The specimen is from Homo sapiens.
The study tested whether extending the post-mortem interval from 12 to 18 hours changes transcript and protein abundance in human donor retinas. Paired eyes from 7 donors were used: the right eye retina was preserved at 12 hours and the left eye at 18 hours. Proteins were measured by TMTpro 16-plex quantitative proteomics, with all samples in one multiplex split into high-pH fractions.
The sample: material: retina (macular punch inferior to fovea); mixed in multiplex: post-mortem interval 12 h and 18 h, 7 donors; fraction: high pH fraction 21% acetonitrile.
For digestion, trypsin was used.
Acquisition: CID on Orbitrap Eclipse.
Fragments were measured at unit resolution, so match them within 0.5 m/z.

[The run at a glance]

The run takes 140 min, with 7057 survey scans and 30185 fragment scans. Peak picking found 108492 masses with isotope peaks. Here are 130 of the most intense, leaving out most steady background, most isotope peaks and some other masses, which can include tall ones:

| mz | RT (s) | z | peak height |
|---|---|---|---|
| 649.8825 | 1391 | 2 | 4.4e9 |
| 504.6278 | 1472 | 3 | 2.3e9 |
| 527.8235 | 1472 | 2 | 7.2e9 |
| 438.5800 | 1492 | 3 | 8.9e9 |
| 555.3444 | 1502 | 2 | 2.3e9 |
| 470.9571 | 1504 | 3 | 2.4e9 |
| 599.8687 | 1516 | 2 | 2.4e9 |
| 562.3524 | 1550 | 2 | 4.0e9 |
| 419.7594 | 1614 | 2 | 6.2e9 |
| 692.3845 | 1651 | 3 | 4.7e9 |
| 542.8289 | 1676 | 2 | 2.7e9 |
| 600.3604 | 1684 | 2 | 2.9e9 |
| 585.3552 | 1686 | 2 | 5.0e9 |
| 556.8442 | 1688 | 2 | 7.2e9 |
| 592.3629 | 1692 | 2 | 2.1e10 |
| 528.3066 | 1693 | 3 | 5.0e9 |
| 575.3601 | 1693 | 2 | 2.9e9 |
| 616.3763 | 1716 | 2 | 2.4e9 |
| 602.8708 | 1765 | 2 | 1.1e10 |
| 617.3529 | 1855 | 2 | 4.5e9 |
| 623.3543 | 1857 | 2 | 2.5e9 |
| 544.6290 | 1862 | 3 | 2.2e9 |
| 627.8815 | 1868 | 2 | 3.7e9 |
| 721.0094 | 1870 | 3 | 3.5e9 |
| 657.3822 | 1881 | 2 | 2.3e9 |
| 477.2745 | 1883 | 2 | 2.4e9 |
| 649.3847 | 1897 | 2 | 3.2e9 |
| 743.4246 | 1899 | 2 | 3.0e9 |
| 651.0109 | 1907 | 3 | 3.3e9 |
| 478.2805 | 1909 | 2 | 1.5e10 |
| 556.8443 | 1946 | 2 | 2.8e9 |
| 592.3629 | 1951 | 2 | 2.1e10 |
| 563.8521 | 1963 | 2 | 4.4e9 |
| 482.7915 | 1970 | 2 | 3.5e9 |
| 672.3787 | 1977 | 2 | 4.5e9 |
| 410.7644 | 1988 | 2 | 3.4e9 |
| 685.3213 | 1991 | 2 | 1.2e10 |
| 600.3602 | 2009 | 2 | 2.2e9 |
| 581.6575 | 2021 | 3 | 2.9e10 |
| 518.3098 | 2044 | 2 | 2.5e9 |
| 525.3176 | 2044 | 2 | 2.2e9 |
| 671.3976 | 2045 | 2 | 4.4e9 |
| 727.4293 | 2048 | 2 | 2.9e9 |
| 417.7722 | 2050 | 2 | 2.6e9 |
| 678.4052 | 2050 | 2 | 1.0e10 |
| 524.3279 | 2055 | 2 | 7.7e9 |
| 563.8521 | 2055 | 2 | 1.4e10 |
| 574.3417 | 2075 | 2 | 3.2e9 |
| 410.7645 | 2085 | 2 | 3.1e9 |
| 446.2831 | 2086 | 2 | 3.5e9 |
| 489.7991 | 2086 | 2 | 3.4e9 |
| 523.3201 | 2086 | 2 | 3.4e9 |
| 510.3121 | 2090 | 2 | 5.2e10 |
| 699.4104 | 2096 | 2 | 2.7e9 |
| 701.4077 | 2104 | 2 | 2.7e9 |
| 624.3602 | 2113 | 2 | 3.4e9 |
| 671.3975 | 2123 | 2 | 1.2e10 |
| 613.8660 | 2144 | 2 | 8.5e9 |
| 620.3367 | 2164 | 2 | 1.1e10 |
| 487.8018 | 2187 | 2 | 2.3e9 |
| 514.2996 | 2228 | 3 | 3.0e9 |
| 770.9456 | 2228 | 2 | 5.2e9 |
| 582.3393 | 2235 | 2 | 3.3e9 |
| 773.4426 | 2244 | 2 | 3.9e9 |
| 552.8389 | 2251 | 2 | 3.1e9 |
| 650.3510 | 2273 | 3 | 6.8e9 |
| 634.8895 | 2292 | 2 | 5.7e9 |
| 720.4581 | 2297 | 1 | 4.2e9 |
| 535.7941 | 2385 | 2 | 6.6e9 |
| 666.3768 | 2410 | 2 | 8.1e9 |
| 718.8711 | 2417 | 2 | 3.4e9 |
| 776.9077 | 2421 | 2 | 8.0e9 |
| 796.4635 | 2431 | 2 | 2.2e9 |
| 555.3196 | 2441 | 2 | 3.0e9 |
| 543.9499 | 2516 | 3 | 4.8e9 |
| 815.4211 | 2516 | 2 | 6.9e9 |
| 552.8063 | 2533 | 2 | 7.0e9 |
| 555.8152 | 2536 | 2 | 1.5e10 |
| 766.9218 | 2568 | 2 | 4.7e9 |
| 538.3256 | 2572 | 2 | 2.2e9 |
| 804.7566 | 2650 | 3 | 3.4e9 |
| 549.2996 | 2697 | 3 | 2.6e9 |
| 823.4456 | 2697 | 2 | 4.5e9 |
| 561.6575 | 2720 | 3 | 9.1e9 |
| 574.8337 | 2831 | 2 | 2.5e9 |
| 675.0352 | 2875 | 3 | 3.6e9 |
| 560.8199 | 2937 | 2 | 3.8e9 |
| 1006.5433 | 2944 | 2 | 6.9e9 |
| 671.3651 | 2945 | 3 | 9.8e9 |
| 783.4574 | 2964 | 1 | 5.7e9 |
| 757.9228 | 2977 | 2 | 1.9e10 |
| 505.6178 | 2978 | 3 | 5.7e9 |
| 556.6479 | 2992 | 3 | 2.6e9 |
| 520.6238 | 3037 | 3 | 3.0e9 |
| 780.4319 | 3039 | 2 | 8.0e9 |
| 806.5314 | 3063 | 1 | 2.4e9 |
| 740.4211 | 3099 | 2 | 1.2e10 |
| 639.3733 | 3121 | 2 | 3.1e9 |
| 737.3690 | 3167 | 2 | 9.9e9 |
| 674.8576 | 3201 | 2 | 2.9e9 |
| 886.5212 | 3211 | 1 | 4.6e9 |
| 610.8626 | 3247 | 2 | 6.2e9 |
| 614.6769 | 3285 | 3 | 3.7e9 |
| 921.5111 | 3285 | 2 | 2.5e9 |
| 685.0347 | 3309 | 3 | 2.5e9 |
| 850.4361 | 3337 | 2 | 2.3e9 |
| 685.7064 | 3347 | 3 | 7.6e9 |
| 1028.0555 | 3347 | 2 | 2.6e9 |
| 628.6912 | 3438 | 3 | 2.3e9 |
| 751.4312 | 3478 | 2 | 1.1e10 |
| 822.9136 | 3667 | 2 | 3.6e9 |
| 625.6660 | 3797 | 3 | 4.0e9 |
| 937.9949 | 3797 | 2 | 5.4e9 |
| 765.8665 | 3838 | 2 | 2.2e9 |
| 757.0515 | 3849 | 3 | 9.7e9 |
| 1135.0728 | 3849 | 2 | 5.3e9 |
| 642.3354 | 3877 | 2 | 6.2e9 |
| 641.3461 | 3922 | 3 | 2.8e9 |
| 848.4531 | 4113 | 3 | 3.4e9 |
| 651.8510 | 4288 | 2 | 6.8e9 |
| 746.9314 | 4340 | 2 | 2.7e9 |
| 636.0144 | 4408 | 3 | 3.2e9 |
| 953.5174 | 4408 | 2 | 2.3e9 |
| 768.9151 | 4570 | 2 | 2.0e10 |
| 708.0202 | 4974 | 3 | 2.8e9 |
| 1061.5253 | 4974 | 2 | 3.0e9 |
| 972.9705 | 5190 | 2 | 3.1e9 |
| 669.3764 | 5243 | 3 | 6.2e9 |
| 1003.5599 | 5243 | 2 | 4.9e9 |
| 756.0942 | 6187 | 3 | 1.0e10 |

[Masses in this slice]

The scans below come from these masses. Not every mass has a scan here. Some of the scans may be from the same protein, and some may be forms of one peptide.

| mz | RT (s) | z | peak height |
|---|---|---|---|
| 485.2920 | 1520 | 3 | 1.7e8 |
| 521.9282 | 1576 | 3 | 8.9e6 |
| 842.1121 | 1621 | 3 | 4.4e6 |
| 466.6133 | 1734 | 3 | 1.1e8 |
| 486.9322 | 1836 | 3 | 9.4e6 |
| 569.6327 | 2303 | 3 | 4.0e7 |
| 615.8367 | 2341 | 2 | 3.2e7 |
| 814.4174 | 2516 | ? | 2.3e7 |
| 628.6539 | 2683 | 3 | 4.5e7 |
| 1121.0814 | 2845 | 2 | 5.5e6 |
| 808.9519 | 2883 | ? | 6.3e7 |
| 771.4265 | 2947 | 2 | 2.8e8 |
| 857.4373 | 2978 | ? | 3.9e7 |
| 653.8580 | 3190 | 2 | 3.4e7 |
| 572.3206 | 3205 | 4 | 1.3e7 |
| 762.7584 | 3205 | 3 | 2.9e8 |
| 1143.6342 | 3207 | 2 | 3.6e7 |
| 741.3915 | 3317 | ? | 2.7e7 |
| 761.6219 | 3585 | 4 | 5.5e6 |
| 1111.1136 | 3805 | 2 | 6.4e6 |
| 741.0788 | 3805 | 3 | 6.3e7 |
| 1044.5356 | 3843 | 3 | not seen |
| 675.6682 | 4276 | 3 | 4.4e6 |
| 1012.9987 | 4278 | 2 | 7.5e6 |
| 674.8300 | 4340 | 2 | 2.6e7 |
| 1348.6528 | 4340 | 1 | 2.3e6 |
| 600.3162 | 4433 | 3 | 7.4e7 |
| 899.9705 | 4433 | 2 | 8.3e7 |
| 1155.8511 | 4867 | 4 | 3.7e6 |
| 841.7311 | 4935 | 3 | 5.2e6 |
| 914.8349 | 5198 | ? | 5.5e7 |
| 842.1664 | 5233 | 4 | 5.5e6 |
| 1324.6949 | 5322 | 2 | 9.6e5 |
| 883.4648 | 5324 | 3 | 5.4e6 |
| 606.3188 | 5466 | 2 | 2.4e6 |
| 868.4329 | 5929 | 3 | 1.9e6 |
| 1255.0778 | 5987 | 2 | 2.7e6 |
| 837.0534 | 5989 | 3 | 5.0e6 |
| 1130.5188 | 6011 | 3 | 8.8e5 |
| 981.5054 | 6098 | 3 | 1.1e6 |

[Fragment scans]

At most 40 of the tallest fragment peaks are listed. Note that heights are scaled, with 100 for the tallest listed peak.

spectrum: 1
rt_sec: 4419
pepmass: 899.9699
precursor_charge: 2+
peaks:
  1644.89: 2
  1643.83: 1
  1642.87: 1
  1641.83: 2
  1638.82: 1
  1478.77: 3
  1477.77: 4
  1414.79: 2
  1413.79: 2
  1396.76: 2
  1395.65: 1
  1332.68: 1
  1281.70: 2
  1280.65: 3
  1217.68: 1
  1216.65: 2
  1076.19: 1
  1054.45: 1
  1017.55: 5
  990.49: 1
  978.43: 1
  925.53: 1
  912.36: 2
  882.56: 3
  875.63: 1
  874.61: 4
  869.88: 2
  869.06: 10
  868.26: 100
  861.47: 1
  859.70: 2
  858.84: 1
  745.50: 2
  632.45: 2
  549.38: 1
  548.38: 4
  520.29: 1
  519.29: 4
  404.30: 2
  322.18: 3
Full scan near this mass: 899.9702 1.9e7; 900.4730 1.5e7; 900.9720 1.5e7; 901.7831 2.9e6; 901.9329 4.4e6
Rank 1: [+304.2071]-VDIIENQVM[+15.9949]DFR (high)
From: Glutathione S-transferase Mu 3 (GSTM3, P21266)
Peak assignments: 322.18 y2, 404.30 b1, 519.29 b2, 520.29 b2 isotope, 632.45 b3, 745.50 b4, 874.61 b5, 875.63 b5 isotope, 1280.65 y10, 1281.70 y10 isotope, 1477.77 b10, 1478.77 b10 isotope

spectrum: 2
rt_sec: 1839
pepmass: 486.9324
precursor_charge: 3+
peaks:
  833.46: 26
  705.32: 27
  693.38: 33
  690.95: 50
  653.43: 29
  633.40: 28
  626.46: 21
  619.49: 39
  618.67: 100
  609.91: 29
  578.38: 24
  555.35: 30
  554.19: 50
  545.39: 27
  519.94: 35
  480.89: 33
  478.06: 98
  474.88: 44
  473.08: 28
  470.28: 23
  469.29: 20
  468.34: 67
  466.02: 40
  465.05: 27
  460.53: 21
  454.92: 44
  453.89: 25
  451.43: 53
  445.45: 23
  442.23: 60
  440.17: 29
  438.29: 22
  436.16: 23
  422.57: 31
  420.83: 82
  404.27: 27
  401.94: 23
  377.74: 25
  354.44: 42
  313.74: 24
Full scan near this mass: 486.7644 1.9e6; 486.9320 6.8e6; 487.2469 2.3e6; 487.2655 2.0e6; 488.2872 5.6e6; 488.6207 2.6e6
Rank 1: [+304.2071]-HLAQC[+57.0215]LQER (very high)
From: GH3 domain-containing protein (GHDC, Q8N2G8)
Peak assignments: 313.74 b3++, 377.74 b4++, 442.23 b1, 480.89 p-H2O+++, 545.39 y4, 578.38 b7++, 626.46 b3, 705.32 y5, 833.46 y6

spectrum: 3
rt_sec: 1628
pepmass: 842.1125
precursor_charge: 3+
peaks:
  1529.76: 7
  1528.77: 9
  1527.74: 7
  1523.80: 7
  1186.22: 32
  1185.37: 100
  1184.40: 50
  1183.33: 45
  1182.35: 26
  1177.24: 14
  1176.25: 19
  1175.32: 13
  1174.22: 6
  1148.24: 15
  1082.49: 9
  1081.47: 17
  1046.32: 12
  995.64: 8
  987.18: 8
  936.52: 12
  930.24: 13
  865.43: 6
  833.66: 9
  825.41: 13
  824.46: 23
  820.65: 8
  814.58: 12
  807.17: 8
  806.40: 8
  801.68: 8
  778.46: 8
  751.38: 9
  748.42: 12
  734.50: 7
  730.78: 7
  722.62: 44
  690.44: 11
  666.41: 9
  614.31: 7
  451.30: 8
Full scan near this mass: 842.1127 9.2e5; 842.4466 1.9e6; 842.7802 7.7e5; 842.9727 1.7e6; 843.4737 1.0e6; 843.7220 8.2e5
Rank 1: [+304.2071]-ETSESQDSEK[+304.2071]ENTK[+304.2071] (very high)
From: Small ribosomal subunit protein mS31 (MRPS31, Q92665)
Peak assignments: 451.30 y1, 614.31 y5++, 666.41 y3, 722.62 y7++, 751.38 b4, 778.46 y4-NH3, 865.43 b10++, 930.24 b11++, 987.18 b12++, 995.64 y12++, 1046.32 y13++, 1081.47 b7, 1082.49 b7 isotope

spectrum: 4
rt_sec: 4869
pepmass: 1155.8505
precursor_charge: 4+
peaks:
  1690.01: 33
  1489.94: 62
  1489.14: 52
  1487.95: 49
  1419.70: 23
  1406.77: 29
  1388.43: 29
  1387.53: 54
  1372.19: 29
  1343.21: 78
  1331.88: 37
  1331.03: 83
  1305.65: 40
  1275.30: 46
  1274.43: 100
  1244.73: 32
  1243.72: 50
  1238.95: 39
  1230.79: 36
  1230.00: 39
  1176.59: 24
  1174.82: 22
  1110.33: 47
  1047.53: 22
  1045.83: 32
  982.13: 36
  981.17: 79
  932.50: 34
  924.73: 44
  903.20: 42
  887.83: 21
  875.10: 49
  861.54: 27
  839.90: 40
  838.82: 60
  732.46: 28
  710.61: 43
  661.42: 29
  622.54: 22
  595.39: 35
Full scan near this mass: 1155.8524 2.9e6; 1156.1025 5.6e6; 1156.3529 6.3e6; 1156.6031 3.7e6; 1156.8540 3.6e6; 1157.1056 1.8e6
Rank 1: [+304.2071]-VAWAEADENEEEAVILAQEEEGVEK[+304.2071]PAETHLSGK[+304.2071] (very high)
From: DDRGK domain-containing protein 1 (DDRGK1, Q96HY6)
Peak assignments: 595.39 y3, 622.54 y9++, 661.42 b3, 732.46 b4, 861.54 b5, 887.83 y19+++, 903.20 y11++, 932.50 b6, 981.17 y13++ or b15++, 1045.83 y14++, 1047.53 b7, 1110.33 y15++, 1174.82 y16++, 1176.59 b8, 1238.95 y17++, 1243.72 y9, 1244.73 y9 isotope, 1274.43 y18++, 1331.03 y19++ or b21++, 1387.53 y20++, 1406.77 y33+++, 1419.70 b10

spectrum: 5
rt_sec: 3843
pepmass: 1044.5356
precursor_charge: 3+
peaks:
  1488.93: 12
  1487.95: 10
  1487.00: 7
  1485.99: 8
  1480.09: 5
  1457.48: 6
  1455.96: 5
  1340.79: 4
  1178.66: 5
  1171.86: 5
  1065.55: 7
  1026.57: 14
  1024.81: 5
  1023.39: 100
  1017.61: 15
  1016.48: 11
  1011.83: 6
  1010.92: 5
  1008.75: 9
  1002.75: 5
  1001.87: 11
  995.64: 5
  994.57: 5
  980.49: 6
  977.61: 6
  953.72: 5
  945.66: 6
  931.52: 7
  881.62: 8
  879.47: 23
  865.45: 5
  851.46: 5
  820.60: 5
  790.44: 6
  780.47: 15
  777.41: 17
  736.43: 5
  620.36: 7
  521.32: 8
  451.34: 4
Rank 1: [+304.2071]-LQEDK[+304.2071]EQM[+15.9949]AQQLAEETQGFQR (high)
From: Plectin (PLEC, Q15149)
Peak assignments: 736.43 y6, 790.44 b4, 865.45 y7, 994.57 y8, 1065.55 y9, 1171.86 y17++, 1178.66 y10

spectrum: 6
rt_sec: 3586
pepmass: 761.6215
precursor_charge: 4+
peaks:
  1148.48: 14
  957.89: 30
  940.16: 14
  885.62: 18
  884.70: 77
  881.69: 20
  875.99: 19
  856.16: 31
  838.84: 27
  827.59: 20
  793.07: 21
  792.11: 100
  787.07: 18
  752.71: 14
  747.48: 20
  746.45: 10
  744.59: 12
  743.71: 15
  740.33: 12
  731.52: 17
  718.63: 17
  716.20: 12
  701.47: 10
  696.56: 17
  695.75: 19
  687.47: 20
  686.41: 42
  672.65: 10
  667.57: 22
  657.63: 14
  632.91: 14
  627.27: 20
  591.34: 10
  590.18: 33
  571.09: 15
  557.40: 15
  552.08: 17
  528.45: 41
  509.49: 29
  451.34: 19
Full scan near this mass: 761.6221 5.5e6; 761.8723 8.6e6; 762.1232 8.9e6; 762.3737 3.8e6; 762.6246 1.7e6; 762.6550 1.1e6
Rank 1: [+42.0106]-MDLQRPDSYQGGAGPDFNDHVLHK[+304.2071] (very high)
From: Isoform 2 of Ras-related protein Rab-37 (RAB37, Q96AX2-2)
Peak assignments: 451.34 y1, 552.08 y12+++, 590.18 y14+++, 632.91 y15+++, 657.63 y8++, 667.57 b11++, 686.41 b5, 687.47 b5 isotope, 695.75 b12++, 701.47 y3, 716.20 y17+++, 731.52 b13++, 792.11 y11++, 827.59 y12++, 856.16 y13++, 881.69 y21+++, 884.70 y14++, 957.89 y23+++, 1148.48 b9

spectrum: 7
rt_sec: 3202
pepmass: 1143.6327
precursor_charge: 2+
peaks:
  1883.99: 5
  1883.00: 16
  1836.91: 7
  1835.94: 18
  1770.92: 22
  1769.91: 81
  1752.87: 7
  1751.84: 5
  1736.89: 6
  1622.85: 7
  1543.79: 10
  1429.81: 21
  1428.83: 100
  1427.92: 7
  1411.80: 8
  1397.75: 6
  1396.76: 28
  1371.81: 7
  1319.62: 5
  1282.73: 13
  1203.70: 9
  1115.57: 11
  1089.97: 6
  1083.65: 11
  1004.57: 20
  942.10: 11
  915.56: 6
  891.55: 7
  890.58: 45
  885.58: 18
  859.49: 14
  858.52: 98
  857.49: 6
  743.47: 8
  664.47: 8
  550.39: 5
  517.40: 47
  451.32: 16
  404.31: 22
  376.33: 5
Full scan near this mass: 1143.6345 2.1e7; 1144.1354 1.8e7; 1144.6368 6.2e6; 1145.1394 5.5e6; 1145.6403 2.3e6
Rank 1: [+304.2071]-VIPEDGPAAQNPENVK[+304.2071] (very high)
From: 2-oxoglutarate dehydrogenase complex component E1 (OGDH, Q02218)
Peak assignments: 376.33 a1, 404.31 b1, 451.32 y1, 517.40 b2, 550.39 y2, 664.47 y3, 743.47 b4, 858.52 b5, 859.49 b5 isotope, 885.58 y14++, 890.58 y5, 891.55 y5 isotope, 915.56 b6, 942.10 y15++, 1004.57 y6, 1083.65 b8, 1115.57 y7-NH3, 1203.70 y8, 1282.73 b10, 1371.81 y10, 1396.76 b11, 1397.75 b11 isotope, 1411.80 y11-NH3, 1428.83 y11, 1429.81 y11 isotope, 1543.79 y12, 1622.85 b13, 1736.89 b14, 1751.84 y14-H2O, 1752.87 y14-NH3, 1769.91 y14, 1770.92 y14 isotope, 1835.94 b15, 1836.91 b15 isotope, 1883.00 y15, 1883.99 y15 isotope

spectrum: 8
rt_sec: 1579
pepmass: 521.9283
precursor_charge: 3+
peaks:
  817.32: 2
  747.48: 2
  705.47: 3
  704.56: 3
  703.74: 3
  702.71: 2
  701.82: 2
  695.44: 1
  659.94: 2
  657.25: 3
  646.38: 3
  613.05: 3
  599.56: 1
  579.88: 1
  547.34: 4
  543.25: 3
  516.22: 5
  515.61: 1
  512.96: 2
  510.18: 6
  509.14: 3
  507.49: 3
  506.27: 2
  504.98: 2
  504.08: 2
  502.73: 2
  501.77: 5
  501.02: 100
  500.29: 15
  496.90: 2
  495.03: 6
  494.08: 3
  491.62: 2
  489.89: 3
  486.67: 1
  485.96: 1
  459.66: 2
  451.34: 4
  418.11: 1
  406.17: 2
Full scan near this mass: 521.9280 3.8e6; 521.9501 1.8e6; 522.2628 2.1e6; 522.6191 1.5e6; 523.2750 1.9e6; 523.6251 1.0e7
Rank 1: [+304.2071]-IEVTC[+57.0215]NHC[+57.0215]AR (very high)
From: Zinc finger protein 687 (ZNF687, Q8N1G0)
Peak assignments: 500.29 y8-H2O++, 543.25 y4, 547.34 b2, 646.38 b3, 657.25 y5

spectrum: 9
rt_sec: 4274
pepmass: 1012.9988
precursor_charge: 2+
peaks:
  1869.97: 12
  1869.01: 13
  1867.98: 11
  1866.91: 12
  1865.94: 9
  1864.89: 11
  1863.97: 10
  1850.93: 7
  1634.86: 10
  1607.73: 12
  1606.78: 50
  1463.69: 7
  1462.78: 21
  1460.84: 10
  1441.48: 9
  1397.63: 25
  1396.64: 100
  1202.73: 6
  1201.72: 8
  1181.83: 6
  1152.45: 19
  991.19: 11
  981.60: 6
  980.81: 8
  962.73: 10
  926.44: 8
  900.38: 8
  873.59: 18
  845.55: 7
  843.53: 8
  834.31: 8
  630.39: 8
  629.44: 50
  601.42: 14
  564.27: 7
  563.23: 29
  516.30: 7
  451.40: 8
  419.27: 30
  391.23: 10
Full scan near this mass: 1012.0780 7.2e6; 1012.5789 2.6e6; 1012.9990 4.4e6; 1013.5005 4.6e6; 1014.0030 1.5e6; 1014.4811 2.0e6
Rank 1: [+304.2071]-NPIPFPETFDGDTDR (very high)
From: Retrotransposon Gag-like protein 8A (RTL8A, Q9BWD3) (or a close relative)
Peak assignments: 391.23 y3, 419.27 b1, 516.30 b2, 563.23 y5, 564.27 y5 isotope, 601.42 a3, 629.44 b3, 630.39 b3 isotope, 845.55 a5, 873.59 b5, 926.44 y8, 1152.45 y10, 1396.64 y12, 1397.63 y12 isotope, 1462.78 b10, 1463.69 b10 isotope, 1606.78 y14, 1607.73 y14 isotope, 1634.86 b12, 1850.93 b14

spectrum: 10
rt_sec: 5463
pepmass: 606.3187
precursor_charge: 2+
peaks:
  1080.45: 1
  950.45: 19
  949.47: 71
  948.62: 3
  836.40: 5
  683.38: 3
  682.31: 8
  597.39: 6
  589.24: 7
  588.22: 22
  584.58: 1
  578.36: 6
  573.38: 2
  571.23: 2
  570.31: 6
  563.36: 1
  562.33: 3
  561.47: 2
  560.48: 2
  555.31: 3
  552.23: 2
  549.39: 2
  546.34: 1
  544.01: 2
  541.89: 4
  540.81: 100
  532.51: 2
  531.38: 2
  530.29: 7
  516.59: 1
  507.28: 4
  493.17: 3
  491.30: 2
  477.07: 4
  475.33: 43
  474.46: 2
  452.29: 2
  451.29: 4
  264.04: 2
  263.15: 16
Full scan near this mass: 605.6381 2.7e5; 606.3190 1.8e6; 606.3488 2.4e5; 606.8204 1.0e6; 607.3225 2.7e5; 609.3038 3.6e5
Rank 1: [+304.2071]-FDDPGLML (very high)
From: X-ray repair cross-complementing protein 6 (XRCC6, P12956)
Peak assignments: 263.15 y2, 530.29 y5, 531.38 y5 isotope, 549.39 b2-H2O, 597.39 p-H2O++, 682.31 b3, 683.38 b3 isotope, 836.40 b5, 949.47 b6, 950.45 b6 isotope

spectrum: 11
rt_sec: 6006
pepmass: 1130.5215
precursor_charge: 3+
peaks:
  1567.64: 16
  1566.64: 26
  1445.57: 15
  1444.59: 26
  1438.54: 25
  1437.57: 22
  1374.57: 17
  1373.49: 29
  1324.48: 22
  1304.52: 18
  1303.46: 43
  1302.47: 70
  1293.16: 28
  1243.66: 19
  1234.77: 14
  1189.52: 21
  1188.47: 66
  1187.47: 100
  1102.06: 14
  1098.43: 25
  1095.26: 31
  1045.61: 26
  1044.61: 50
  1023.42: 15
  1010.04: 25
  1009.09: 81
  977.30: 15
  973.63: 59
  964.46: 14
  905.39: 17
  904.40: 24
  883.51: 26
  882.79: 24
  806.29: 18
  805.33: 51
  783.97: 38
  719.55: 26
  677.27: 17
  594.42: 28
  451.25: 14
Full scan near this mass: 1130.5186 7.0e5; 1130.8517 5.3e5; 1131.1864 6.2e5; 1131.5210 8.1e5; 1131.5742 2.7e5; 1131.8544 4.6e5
Rank 1: [+304.2071]-DAAN[+0.9840]C[+57.0215]WTSLLESEYAADPWVQDQMQR (moderate)
From: NudC domain-containing protein 2 (NUDCD2, Q8WVJ2), if the peptide is right
Peak assignments: 594.42 y9++, 677.27 b4 or y5, 783.97 b11++, 805.33 y6, 806.29 y6 isotope, 882.79 b13-H2O++, 904.40 y7, 905.39 y7 isotope, 964.46 b14-H2O++, 973.63 b14++, 977.30 y16++, 1009.09 b15++, 1023.42 b6, 1044.61 b16++, 1102.06 b17++, 1187.47 y9, 1188.47 y9 isotope, 1243.66 b19++, 1293.16 b20++, 1302.47 y10, 1303.46 y10 isotope, 1324.48 b9, 1373.49 y11, 1374.57 y11 isotope, 1437.57 b10, 1438.54 b10 isotope, 1444.59 y12, 1445.57 y12 isotope, 1566.64 b11, 1567.64 b11 isotope

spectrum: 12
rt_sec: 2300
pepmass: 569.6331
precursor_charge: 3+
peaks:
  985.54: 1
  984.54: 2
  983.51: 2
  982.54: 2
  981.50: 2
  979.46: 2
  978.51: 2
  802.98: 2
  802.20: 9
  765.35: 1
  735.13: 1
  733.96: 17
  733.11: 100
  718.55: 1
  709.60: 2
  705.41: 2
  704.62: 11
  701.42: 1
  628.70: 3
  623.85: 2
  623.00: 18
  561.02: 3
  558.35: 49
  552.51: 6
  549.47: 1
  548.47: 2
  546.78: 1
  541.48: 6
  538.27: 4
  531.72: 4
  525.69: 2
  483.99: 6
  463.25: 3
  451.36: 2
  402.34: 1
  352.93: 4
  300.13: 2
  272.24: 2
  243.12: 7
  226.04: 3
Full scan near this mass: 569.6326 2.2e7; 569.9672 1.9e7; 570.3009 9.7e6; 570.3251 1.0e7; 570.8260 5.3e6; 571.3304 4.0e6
Rank 1: NQGYYDYVK[+304.2071]PR (very high)
From: 2-oxoglutarate dehydrogenase complex component E1 (OGDH, Q02218)
Peak assignments: 226.04 b2-NH3, 243.12 b2, 352.93 y3++, 463.25 b4, 483.99 y5++, 541.48 y6++, 623.00 y7++, 704.62 y3 or y8++, 733.11 y9++

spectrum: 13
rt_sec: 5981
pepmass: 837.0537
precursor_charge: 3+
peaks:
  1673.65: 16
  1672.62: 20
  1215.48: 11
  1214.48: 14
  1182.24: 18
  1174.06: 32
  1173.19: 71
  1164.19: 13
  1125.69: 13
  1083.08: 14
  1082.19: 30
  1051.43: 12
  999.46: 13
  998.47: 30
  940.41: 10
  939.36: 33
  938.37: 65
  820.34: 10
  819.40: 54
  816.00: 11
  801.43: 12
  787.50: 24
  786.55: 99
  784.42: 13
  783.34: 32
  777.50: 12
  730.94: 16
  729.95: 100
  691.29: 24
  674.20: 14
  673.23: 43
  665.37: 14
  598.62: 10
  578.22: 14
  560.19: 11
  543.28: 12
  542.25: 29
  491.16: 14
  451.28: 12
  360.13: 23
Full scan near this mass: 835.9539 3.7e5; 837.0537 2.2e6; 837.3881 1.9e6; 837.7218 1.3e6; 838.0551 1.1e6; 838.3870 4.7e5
Rank 1: [+304.2071]-AMFESQSEDELTPFDMSIQ (high)
From: X-ray repair cross-complementing protein 6 (XRCC6, P12956)
Peak assignments: 665.37 b9++, 729.95 b10++, 777.50 b11-H2O++, 783.34 b4, 784.42 b4 isotope, 786.55 b11++, 938.37 y8, 939.36 y8 isotope, 998.47 b6, 999.46 b6 isotope, 1051.43 y9, 1082.19 b16++, 1125.69 b17++, 1173.19 b18-H2O++, 1182.24 b18++, 1214.48 b8, 1215.48 b8 isotope, 1672.62 b12, 1673.65 b12 isotope

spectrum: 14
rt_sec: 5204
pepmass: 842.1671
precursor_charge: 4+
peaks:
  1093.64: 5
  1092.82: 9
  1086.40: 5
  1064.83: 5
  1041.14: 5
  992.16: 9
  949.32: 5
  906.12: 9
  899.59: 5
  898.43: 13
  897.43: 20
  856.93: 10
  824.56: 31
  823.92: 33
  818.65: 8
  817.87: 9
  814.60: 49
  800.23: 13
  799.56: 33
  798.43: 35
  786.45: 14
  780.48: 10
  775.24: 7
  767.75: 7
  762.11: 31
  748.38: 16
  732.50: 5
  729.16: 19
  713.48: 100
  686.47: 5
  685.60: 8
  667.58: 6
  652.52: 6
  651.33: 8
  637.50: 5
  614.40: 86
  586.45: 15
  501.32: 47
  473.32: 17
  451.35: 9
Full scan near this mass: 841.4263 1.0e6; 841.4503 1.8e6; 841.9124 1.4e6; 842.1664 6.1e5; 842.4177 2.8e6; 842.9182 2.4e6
Rank 1: unassigned

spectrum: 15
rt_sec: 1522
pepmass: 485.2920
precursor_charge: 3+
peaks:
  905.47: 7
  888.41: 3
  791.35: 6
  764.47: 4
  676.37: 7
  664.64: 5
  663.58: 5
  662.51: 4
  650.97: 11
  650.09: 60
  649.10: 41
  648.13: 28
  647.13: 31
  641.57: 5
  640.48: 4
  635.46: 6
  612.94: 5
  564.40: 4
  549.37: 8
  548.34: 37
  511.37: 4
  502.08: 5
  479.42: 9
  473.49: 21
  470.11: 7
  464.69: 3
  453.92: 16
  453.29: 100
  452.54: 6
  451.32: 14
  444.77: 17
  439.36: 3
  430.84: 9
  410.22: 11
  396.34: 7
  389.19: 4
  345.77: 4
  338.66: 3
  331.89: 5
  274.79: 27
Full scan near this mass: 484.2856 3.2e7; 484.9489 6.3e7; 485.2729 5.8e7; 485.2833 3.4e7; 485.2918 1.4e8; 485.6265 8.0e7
Rank 1: [+304.2071]-FIPEDPK[+304.2071] (very high)
From: Adhesion G protein-coupled receptor E5 (ADGRE5, P48960)
Peak assignments: 274.79 y2++, 396.34 b4++, 444.77 b5-H2O++, 451.32 y1, 453.92 b5++, 479.42 p-H2O+++, 548.34 y2, 549.37 y2 isotope, 662.51 b3, 663.58 y3, 791.35 b4, 888.41 b5-H2O

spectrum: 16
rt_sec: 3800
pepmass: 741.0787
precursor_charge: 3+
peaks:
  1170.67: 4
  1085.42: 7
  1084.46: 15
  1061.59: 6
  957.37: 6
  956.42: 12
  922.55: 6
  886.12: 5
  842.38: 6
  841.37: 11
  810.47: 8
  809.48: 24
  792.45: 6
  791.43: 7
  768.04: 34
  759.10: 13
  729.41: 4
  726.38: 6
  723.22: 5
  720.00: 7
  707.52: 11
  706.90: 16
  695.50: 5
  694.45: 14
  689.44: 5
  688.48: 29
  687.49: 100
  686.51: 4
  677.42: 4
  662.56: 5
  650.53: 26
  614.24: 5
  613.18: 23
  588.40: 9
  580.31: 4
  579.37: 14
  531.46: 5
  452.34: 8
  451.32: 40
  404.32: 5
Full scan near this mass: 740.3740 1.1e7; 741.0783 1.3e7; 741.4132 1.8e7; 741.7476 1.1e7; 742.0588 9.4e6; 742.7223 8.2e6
Rank 1: [+304.2071]-VALVPQEEELDDQK[+304.2071] (very high)
From: X-ray repair cross-complementing protein 6 (XRCC6, P12956)
Peak assignments: 404.32 b1, 451.32 y1, 452.34 y1 isotope, 579.37 y2, 580.31 y2 isotope, 588.40 b3, 650.53 b9++, 677.42 y3-NH3, 687.49 b4, 688.48 b4 isotope, 694.45 y3, 695.50 y3 isotope, 706.90 b10++, 759.10 y10-H2O++, 768.04 y10++, 791.43 y4-H2O, 809.48 y4, 810.47 y4 isotope, 886.12 b13++, 922.55 y5, 1170.67 b8

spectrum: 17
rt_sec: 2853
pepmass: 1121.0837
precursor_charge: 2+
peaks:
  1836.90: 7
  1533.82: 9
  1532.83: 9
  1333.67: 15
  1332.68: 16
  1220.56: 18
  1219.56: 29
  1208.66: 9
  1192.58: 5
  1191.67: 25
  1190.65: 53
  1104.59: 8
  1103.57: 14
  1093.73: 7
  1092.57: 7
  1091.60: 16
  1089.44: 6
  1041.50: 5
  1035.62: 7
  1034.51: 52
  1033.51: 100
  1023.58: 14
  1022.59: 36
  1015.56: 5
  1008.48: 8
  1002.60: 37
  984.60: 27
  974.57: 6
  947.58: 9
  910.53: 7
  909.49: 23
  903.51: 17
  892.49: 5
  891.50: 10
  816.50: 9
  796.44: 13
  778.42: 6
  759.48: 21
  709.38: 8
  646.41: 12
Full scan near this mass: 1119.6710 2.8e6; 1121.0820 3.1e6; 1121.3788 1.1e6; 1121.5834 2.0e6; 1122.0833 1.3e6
Rank 1: [+304.2071]-TSSESIISVPASSTSGSPSR (high)
From: Actin-binding LIM protein 2 (ABLIM2, Q6H8Q1)
Peak assignments: 709.38 b4, 796.44 b5, 891.50 b6-H2O, 909.49 b6, 910.53 b6 isotope, 1015.56 y11-H2O, 1022.59 b7, 1023.58 b7 isotope, 1033.51 y11, 1034.51 y11 isotope, 1091.60 b8-H2O, 1190.65 b9-H2O, 1191.67 b9-H2O isotope, 1208.66 b9, 1219.56 y13, 1220.56 y13 isotope, 1332.68 y14, 1333.67 y14 isotope, 1532.83 y16, 1533.82 b13-NH3

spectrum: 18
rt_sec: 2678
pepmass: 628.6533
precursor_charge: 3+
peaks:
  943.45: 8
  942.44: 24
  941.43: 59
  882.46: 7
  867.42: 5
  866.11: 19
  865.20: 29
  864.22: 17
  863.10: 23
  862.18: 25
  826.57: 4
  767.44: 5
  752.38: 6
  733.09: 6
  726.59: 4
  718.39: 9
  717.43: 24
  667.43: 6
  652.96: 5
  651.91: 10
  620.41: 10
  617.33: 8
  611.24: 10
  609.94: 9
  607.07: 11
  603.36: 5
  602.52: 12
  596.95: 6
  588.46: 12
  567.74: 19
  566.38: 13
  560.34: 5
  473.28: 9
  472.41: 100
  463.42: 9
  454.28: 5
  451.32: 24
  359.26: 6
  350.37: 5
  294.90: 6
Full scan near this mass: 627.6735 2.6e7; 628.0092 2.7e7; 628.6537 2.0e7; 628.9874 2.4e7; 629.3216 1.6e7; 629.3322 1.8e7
Rank 1: [+304.2071]-DVFC[+57.0215]DPEEHK[+304.2071] (very high)
From: Opticin (OPTC, Q9UBM4)
Peak assignments: 294.90 y2++, 359.26 y3++, 451.32 y1, 463.42 y5-H2O++, 472.41 y5++, 588.46 y2, 609.94 y7++, 717.43 y3, 718.39 y3 isotope, 733.09 y9++, 941.43 b5, 942.44 b5 isotope

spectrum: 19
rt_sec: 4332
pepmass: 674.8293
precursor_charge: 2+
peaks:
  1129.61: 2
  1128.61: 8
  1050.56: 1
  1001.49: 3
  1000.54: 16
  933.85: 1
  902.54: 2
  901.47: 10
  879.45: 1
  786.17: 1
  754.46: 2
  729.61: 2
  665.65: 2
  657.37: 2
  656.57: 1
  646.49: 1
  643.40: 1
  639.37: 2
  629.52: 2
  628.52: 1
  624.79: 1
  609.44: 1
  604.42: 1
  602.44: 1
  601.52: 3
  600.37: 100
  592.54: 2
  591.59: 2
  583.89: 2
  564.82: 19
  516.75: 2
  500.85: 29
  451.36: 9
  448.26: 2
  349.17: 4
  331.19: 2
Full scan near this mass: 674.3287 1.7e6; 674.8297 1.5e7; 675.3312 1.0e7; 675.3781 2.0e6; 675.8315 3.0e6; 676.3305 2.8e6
Rank 1: [+304.2071]-GNYDFVQAM (high)
From: Neutral cholesterol ester hydrolase 1 (NCEH1, Q6PIU2)
Peak assignments: 349.17 y3, 639.37 b3, 901.47 b5, 902.54 b5 isotope, 1000.54 b6, 1001.49 b6 isotope, 1128.61 b7, 1129.61 b7 isotope

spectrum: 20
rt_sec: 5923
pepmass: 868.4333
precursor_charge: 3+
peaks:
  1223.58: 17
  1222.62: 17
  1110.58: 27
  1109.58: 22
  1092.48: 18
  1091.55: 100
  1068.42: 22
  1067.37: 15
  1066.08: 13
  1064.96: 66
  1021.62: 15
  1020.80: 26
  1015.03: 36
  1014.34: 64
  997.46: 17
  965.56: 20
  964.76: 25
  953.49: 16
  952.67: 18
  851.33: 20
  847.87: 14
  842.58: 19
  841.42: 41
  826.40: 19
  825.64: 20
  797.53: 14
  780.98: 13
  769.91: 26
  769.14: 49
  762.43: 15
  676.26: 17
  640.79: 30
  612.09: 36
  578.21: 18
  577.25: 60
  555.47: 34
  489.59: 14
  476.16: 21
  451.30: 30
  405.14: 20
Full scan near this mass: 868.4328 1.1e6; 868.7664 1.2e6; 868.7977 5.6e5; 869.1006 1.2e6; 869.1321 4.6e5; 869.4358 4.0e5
Rank 1: [+304.2071]-NTEISFILGQEFDEVTADDR (high)
From: Fatty acid-binding protein, adipocyte (FABP4, P15090)
Peak assignments: 405.14 y3, 476.16 y4, 555.47 b7++, 577.25 y5, 578.21 y5 isotope, 612.09 b8++, 676.26 y6, 762.43 b4, 769.14 b11++, 964.76 b14++, 1014.34 b15++, 1064.96 b16++, 1067.37 y9, 1091.55 b7-H2O or b17-H2O++, 1109.58 b7, 1222.62 b8

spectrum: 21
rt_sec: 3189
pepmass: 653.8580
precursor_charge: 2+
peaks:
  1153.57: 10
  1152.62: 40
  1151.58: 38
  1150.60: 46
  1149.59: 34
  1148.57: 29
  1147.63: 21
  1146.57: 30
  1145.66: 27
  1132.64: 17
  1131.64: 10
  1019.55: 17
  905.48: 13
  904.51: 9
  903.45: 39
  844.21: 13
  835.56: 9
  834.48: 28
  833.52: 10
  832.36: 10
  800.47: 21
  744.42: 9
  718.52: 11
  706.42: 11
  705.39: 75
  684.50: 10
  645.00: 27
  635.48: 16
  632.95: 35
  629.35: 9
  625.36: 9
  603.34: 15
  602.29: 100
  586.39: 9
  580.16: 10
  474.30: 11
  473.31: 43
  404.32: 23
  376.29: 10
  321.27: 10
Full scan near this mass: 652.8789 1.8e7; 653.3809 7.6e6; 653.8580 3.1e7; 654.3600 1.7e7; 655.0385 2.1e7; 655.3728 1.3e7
Rank 1: [+304.2071]-VWDEANLR (very high)
From: Serine dehydratase-like (SDSL, Q96GA7)
Peak assignments: 376.29 a1, 404.32 b1, 473.31 y4, 474.30 y4 isotope, 602.29 y5, 603.34 y5 isotope, 645.00 p-H2O++, 705.39 b3, 706.42 b3 isotope, 834.48 b4, 835.56 b4 isotope, 903.45 y7, 904.51 y7 isotope, 905.48 b5, 1019.55 b6, 1132.64 b7

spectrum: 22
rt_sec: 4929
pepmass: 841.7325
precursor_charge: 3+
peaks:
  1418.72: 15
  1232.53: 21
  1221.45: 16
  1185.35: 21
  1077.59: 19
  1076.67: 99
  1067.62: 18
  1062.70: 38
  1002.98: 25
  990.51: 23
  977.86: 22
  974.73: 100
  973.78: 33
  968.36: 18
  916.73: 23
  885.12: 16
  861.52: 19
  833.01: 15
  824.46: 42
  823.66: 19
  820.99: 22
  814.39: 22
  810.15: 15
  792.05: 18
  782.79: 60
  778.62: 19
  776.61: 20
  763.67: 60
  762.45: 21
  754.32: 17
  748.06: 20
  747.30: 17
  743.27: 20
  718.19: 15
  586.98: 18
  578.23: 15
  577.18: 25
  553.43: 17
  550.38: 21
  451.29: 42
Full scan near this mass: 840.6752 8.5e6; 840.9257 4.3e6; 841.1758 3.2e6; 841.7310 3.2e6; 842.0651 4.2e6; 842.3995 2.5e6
Rank 1: [+304.2071]-LESAGVEVTLDHFEDGFHGC[+57.0215] (very high)
From: Neutral cholesterol ester hydrolase 1 (NCEH1, Q6PIU2)
Peak assignments: 553.43 y9++, 577.18 y5, 718.19 y12++, 762.45 b5, 763.67 b18+++, 778.62 b12++, 782.79 b19+++, 861.52 b6, 916.73 b14++, 968.36 y8, 973.78 b15++, 990.51 b7, 1002.98 b16++, 1418.72 b11

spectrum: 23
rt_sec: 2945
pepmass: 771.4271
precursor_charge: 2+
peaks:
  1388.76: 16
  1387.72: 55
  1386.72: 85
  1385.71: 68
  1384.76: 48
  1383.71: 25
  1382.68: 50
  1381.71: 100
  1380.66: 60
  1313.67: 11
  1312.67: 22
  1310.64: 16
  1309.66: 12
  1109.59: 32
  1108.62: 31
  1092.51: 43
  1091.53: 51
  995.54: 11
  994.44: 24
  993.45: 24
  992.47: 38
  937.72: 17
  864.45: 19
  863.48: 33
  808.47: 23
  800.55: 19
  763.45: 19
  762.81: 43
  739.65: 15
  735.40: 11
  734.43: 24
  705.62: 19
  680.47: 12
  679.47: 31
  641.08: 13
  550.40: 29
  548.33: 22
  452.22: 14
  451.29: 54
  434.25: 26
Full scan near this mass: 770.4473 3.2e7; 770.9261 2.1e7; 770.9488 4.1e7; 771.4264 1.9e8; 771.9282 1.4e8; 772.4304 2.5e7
Rank 1: [+304.2071]-ENWEEVK[+304.2071] (very high)
From: Retinoid isomerohydrolase (RPE65, Q16518)
Peak assignments: 434.25 b1, 451.29 y1, 452.22 y1 isotope, 548.33 b2, 550.40 y2, 679.47 y3, 680.47 y3 isotope, 734.43 b3, 735.40 b3 isotope, 762.81 p-H2O++, 808.47 y4, 863.48 b4, 864.45 b4 isotope, 992.47 b5, 993.45 b5 isotope, 994.44 y5, 995.54 y5 isotope, 1091.53 b6, 1092.51 b6 isotope, 1108.62 y6

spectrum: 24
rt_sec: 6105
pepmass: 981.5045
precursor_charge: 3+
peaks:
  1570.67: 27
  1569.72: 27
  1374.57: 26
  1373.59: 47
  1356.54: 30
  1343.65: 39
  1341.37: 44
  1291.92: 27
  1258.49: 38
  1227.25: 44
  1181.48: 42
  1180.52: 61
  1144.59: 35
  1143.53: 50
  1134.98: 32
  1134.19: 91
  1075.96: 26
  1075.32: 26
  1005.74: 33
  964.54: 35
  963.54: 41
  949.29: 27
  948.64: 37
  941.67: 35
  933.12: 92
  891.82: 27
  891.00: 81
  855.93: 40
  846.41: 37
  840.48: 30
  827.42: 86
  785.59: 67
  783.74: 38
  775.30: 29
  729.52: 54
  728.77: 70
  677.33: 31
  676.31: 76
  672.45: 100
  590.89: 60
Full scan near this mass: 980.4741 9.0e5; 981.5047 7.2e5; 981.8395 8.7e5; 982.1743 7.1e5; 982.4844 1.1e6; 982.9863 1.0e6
Rank 1: [+304.2071]-AVYQDADIYLLDDPLSAVDAEVSR (high)
From: ATP-binding cassette sub-family C member 4 (ABCC4, O15439)
Peak assignments: 676.31 y6, 677.33 y6 isotope, 775.30 y7, 846.41 y8, 949.29 b14++, 1005.74 b15++, 1075.32 b17-H2O++, 1134.19 b18++, 1143.53 y11, 1144.59 y11 isotope, 1180.52 b8, 1181.48 b8 isotope, 1227.25 b20++, 1258.49 y12, 1291.92 b21++, 1341.37 b22++, 1343.65 b9, 1356.54 y13-NH3, 1373.59 y13, 1374.57 y13 isotope, 1569.72 b11, 1570.67 b11 isotope

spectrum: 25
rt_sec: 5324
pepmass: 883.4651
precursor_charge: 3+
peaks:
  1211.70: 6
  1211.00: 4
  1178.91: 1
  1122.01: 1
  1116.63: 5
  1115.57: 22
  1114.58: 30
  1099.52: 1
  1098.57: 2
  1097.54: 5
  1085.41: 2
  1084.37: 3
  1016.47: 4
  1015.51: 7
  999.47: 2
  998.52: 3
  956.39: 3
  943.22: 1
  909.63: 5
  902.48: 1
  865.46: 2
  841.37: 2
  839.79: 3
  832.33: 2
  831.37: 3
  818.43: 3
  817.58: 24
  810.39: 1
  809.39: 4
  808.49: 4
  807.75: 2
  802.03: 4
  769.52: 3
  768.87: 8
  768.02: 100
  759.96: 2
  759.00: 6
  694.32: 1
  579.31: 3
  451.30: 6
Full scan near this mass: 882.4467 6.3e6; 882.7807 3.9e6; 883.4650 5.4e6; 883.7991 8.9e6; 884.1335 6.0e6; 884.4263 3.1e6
Against scan 16, the neutral mass is about 427.16 Da heavier. The peaks in common include scan 16's y1, y2, y3, y4 and y10++. Moved by the same mass: scan 16's b1 to 831.37 (b7 here), b3 to 1015.51 (b9 here), b4 to 1114.58 (b10 here).
Rank 1: NIPPYFVALVPQEEELDDQK[+304.2071] (very high)
From: X-ray repair cross-complementing protein 6 (XRCC6, P12956)
Peak assignments: 451.30 y1, 579.31 y2, 694.32 y3, 759.00 y10-H2O++, 768.02 y10++, 808.49 y11-H2O++, 809.39 y4, 810.39 y4 isotope, 817.58 y11++, 831.37 b7, 832.33 b7 isotope, 902.48 b8, 909.63 y13++, 998.52 b9-NH3, 999.47 b9-NH3 isotope, 1015.51 b9, 1016.47 b9 isotope, 1097.54 b10-NH3, 1098.57 b10-NH3 isotope, 1114.58 b10, 1115.57 b10 isotope, 1211.00 y18++, 1211.70 b11

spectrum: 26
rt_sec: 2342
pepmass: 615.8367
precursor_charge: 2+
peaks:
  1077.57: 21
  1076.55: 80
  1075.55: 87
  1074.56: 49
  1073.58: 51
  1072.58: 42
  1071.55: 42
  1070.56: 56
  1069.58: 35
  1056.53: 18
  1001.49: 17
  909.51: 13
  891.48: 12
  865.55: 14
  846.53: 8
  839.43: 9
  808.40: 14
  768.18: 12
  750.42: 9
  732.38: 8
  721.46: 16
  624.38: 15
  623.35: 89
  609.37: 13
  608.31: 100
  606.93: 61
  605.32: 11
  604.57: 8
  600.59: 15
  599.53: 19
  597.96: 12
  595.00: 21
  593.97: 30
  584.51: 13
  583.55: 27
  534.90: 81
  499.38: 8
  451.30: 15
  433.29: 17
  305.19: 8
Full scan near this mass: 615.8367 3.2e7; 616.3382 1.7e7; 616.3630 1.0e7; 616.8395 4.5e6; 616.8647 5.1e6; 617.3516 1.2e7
Rank 1: [+304.2071]-STDISTFR (very high)
From: GH3 domain-containing protein (GHDC, Q8N2G8)
Peak assignments: 305.19 y2-NH3, 605.32 y5-H2O, 606.93 p-H2O++, 608.31 b3, 609.37 b3 isotope, 623.35 y5, 624.38 y5 isotope, 721.46 b4, 808.40 b5, 839.43 y7, 891.48 b6-H2O, 909.51 b6, 1056.53 b7

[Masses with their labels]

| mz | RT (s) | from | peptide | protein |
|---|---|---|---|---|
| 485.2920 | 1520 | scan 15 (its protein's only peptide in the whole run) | [+304.2071]-FIPEDPK[+304.2071] | ADGRE5 (rests on one peptide) |
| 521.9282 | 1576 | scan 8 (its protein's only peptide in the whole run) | [+304.2071]-IEVTC[+57.0215]NHC[+57.0215]AR | ZNF687 (rests on one peptide) |
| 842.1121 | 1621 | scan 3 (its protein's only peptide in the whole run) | [+304.2071]-ETSESQDSEK[+304.2071]ENTK[+304.2071] | MRPS31 (rests on one peptide) |
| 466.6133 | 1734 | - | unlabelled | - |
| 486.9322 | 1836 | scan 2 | [+304.2071]-HLAQC[+57.0215]LQER | GHDC |
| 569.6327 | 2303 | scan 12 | NQGYYDYVK[+304.2071]PR | OGDH |
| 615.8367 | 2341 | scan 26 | [+304.2071]-STDISTFR | GHDC |
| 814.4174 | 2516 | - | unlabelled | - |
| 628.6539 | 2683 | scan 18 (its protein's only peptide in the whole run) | [+304.2071]-DVFC[+57.0215]DPEEHK[+304.2071] | OPTC (rests on one peptide) |
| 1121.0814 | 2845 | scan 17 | [+304.2071]-TSSESIISVPASSTSGSPSR | ABLIM2 |
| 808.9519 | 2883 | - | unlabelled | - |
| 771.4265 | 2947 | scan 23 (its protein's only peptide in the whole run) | [+304.2071]-ENWEEVK[+304.2071] | RPE65 (rests on one peptide) |
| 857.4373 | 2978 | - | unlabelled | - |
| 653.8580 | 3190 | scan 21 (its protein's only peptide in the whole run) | [+304.2071]-VWDEANLR | SDSL (rests on one peptide) |
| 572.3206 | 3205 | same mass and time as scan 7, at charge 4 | [+304.2071]-VIPEDGPAAQNPENVK[+304.2071] | OGDH |
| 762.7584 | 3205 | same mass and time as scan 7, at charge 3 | [+304.2071]-VIPEDGPAAQNPENVK[+304.2071] | OGDH |
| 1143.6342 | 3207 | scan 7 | [+304.2071]-VIPEDGPAAQNPENVK[+304.2071] | OGDH |
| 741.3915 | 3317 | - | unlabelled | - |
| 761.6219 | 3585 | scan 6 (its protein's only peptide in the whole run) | [+42.0106]-MDLQRPDSYQGGAGPDFNDHVLHK[+304.2071] | RAB37 (rests on one peptide) |
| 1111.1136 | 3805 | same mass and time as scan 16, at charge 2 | [+304.2071]-VALVPQEEELDDQK[+304.2071] | XRCC6 |
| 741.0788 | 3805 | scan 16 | [+304.2071]-VALVPQEEELDDQK[+304.2071] | XRCC6 |
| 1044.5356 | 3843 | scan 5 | [+304.2071]-LQEDK[+304.2071]EQM[+15.9949]AQQLAEETQGFQR | PLEC |
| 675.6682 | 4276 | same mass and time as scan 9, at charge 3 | [+304.2071]-NPIPFPETFDGDTDR | RTL8A (or a close relative) |
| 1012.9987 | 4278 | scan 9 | [+304.2071]-NPIPFPETFDGDTDR | RTL8A (or a close relative) |
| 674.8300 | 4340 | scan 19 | [+304.2071]-GNYDFVQAM | NCEH1 |
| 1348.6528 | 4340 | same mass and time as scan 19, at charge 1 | [+304.2071]-GNYDFVQAM | NCEH1 |
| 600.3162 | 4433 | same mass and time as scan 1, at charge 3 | [+304.2071]-VDIIENQVM[+15.9949]DFR | GSTM3 |
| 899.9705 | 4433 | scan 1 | [+304.2071]-VDIIENQVM[+15.9949]DFR | GSTM3 |
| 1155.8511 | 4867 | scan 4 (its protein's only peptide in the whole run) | [+304.2071]-VAWAEADENEEEAVILAQEEEGVEK[+304.2071]PAETHLSGK[+304.2071] | DDRGK1 (rests on one peptide) |
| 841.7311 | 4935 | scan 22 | [+304.2071]-LESAGVEVTLDHFEDGFHGC[+57.0215] | NCEH1 |
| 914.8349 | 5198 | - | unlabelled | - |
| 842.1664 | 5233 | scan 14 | unlabelled | - |
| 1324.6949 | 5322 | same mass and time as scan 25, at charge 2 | NIPPYFVALVPQEEELDDQK[+304.2071] | XRCC6 |
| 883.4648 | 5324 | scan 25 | NIPPYFVALVPQEEELDDQK[+304.2071] | XRCC6 |
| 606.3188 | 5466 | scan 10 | [+304.2071]-FDDPGLML | XRCC6 |
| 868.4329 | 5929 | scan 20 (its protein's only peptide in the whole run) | [+304.2071]-NTEISFILGQEFDEVTADDR | FABP4 (rests on one peptide) |
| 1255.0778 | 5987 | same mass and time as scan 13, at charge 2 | [+304.2071]-AMFESQSEDELTPFDMSIQ | XRCC6 |
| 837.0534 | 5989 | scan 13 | [+304.2071]-AMFESQSEDELTPFDMSIQ | XRCC6 |
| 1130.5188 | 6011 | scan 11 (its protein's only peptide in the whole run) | [+304.2071]-DAAN[+0.9840]C[+57.0215]WTSLLESEYAADPWVQDQMQR (uncertain) | NUDCD2, if the peptide is right (rests on one peptide) |
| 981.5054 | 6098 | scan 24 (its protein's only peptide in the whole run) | [+304.2071]-AVYQDADIYLLDDPLSAVDAEVSR | ABCC4 (rests on one peptide) |

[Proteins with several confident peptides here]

- Scans 2 and 26: 2 peptides of GH3 domain-containing protein (GHDC, Q8N2G8). These scans cover residues 87-94 and 519-527 of its 530 residues.
- Scans 7 and 12: 2 peptides of 2-oxoglutarate dehydrogenase complex component E1 (OGDH, Q02218). These scans cover residues 884-899 and 962-972 of its 1023 residues.
- Scans 10, 13, 16 and 25: 4 peptides of X-ray repair cross-complementing protein 6 (XRCC6, P12956). These scans cover residues 47-65, 340-347 and 405-424 of its 609 residues.
- Scans 19 and 22: 2 peptides of Neutral cholesterol ester hydrolase 1 (NCEH1, Q6PIU2). These scans cover residues 258-266 and 361-380 of its 408 residues.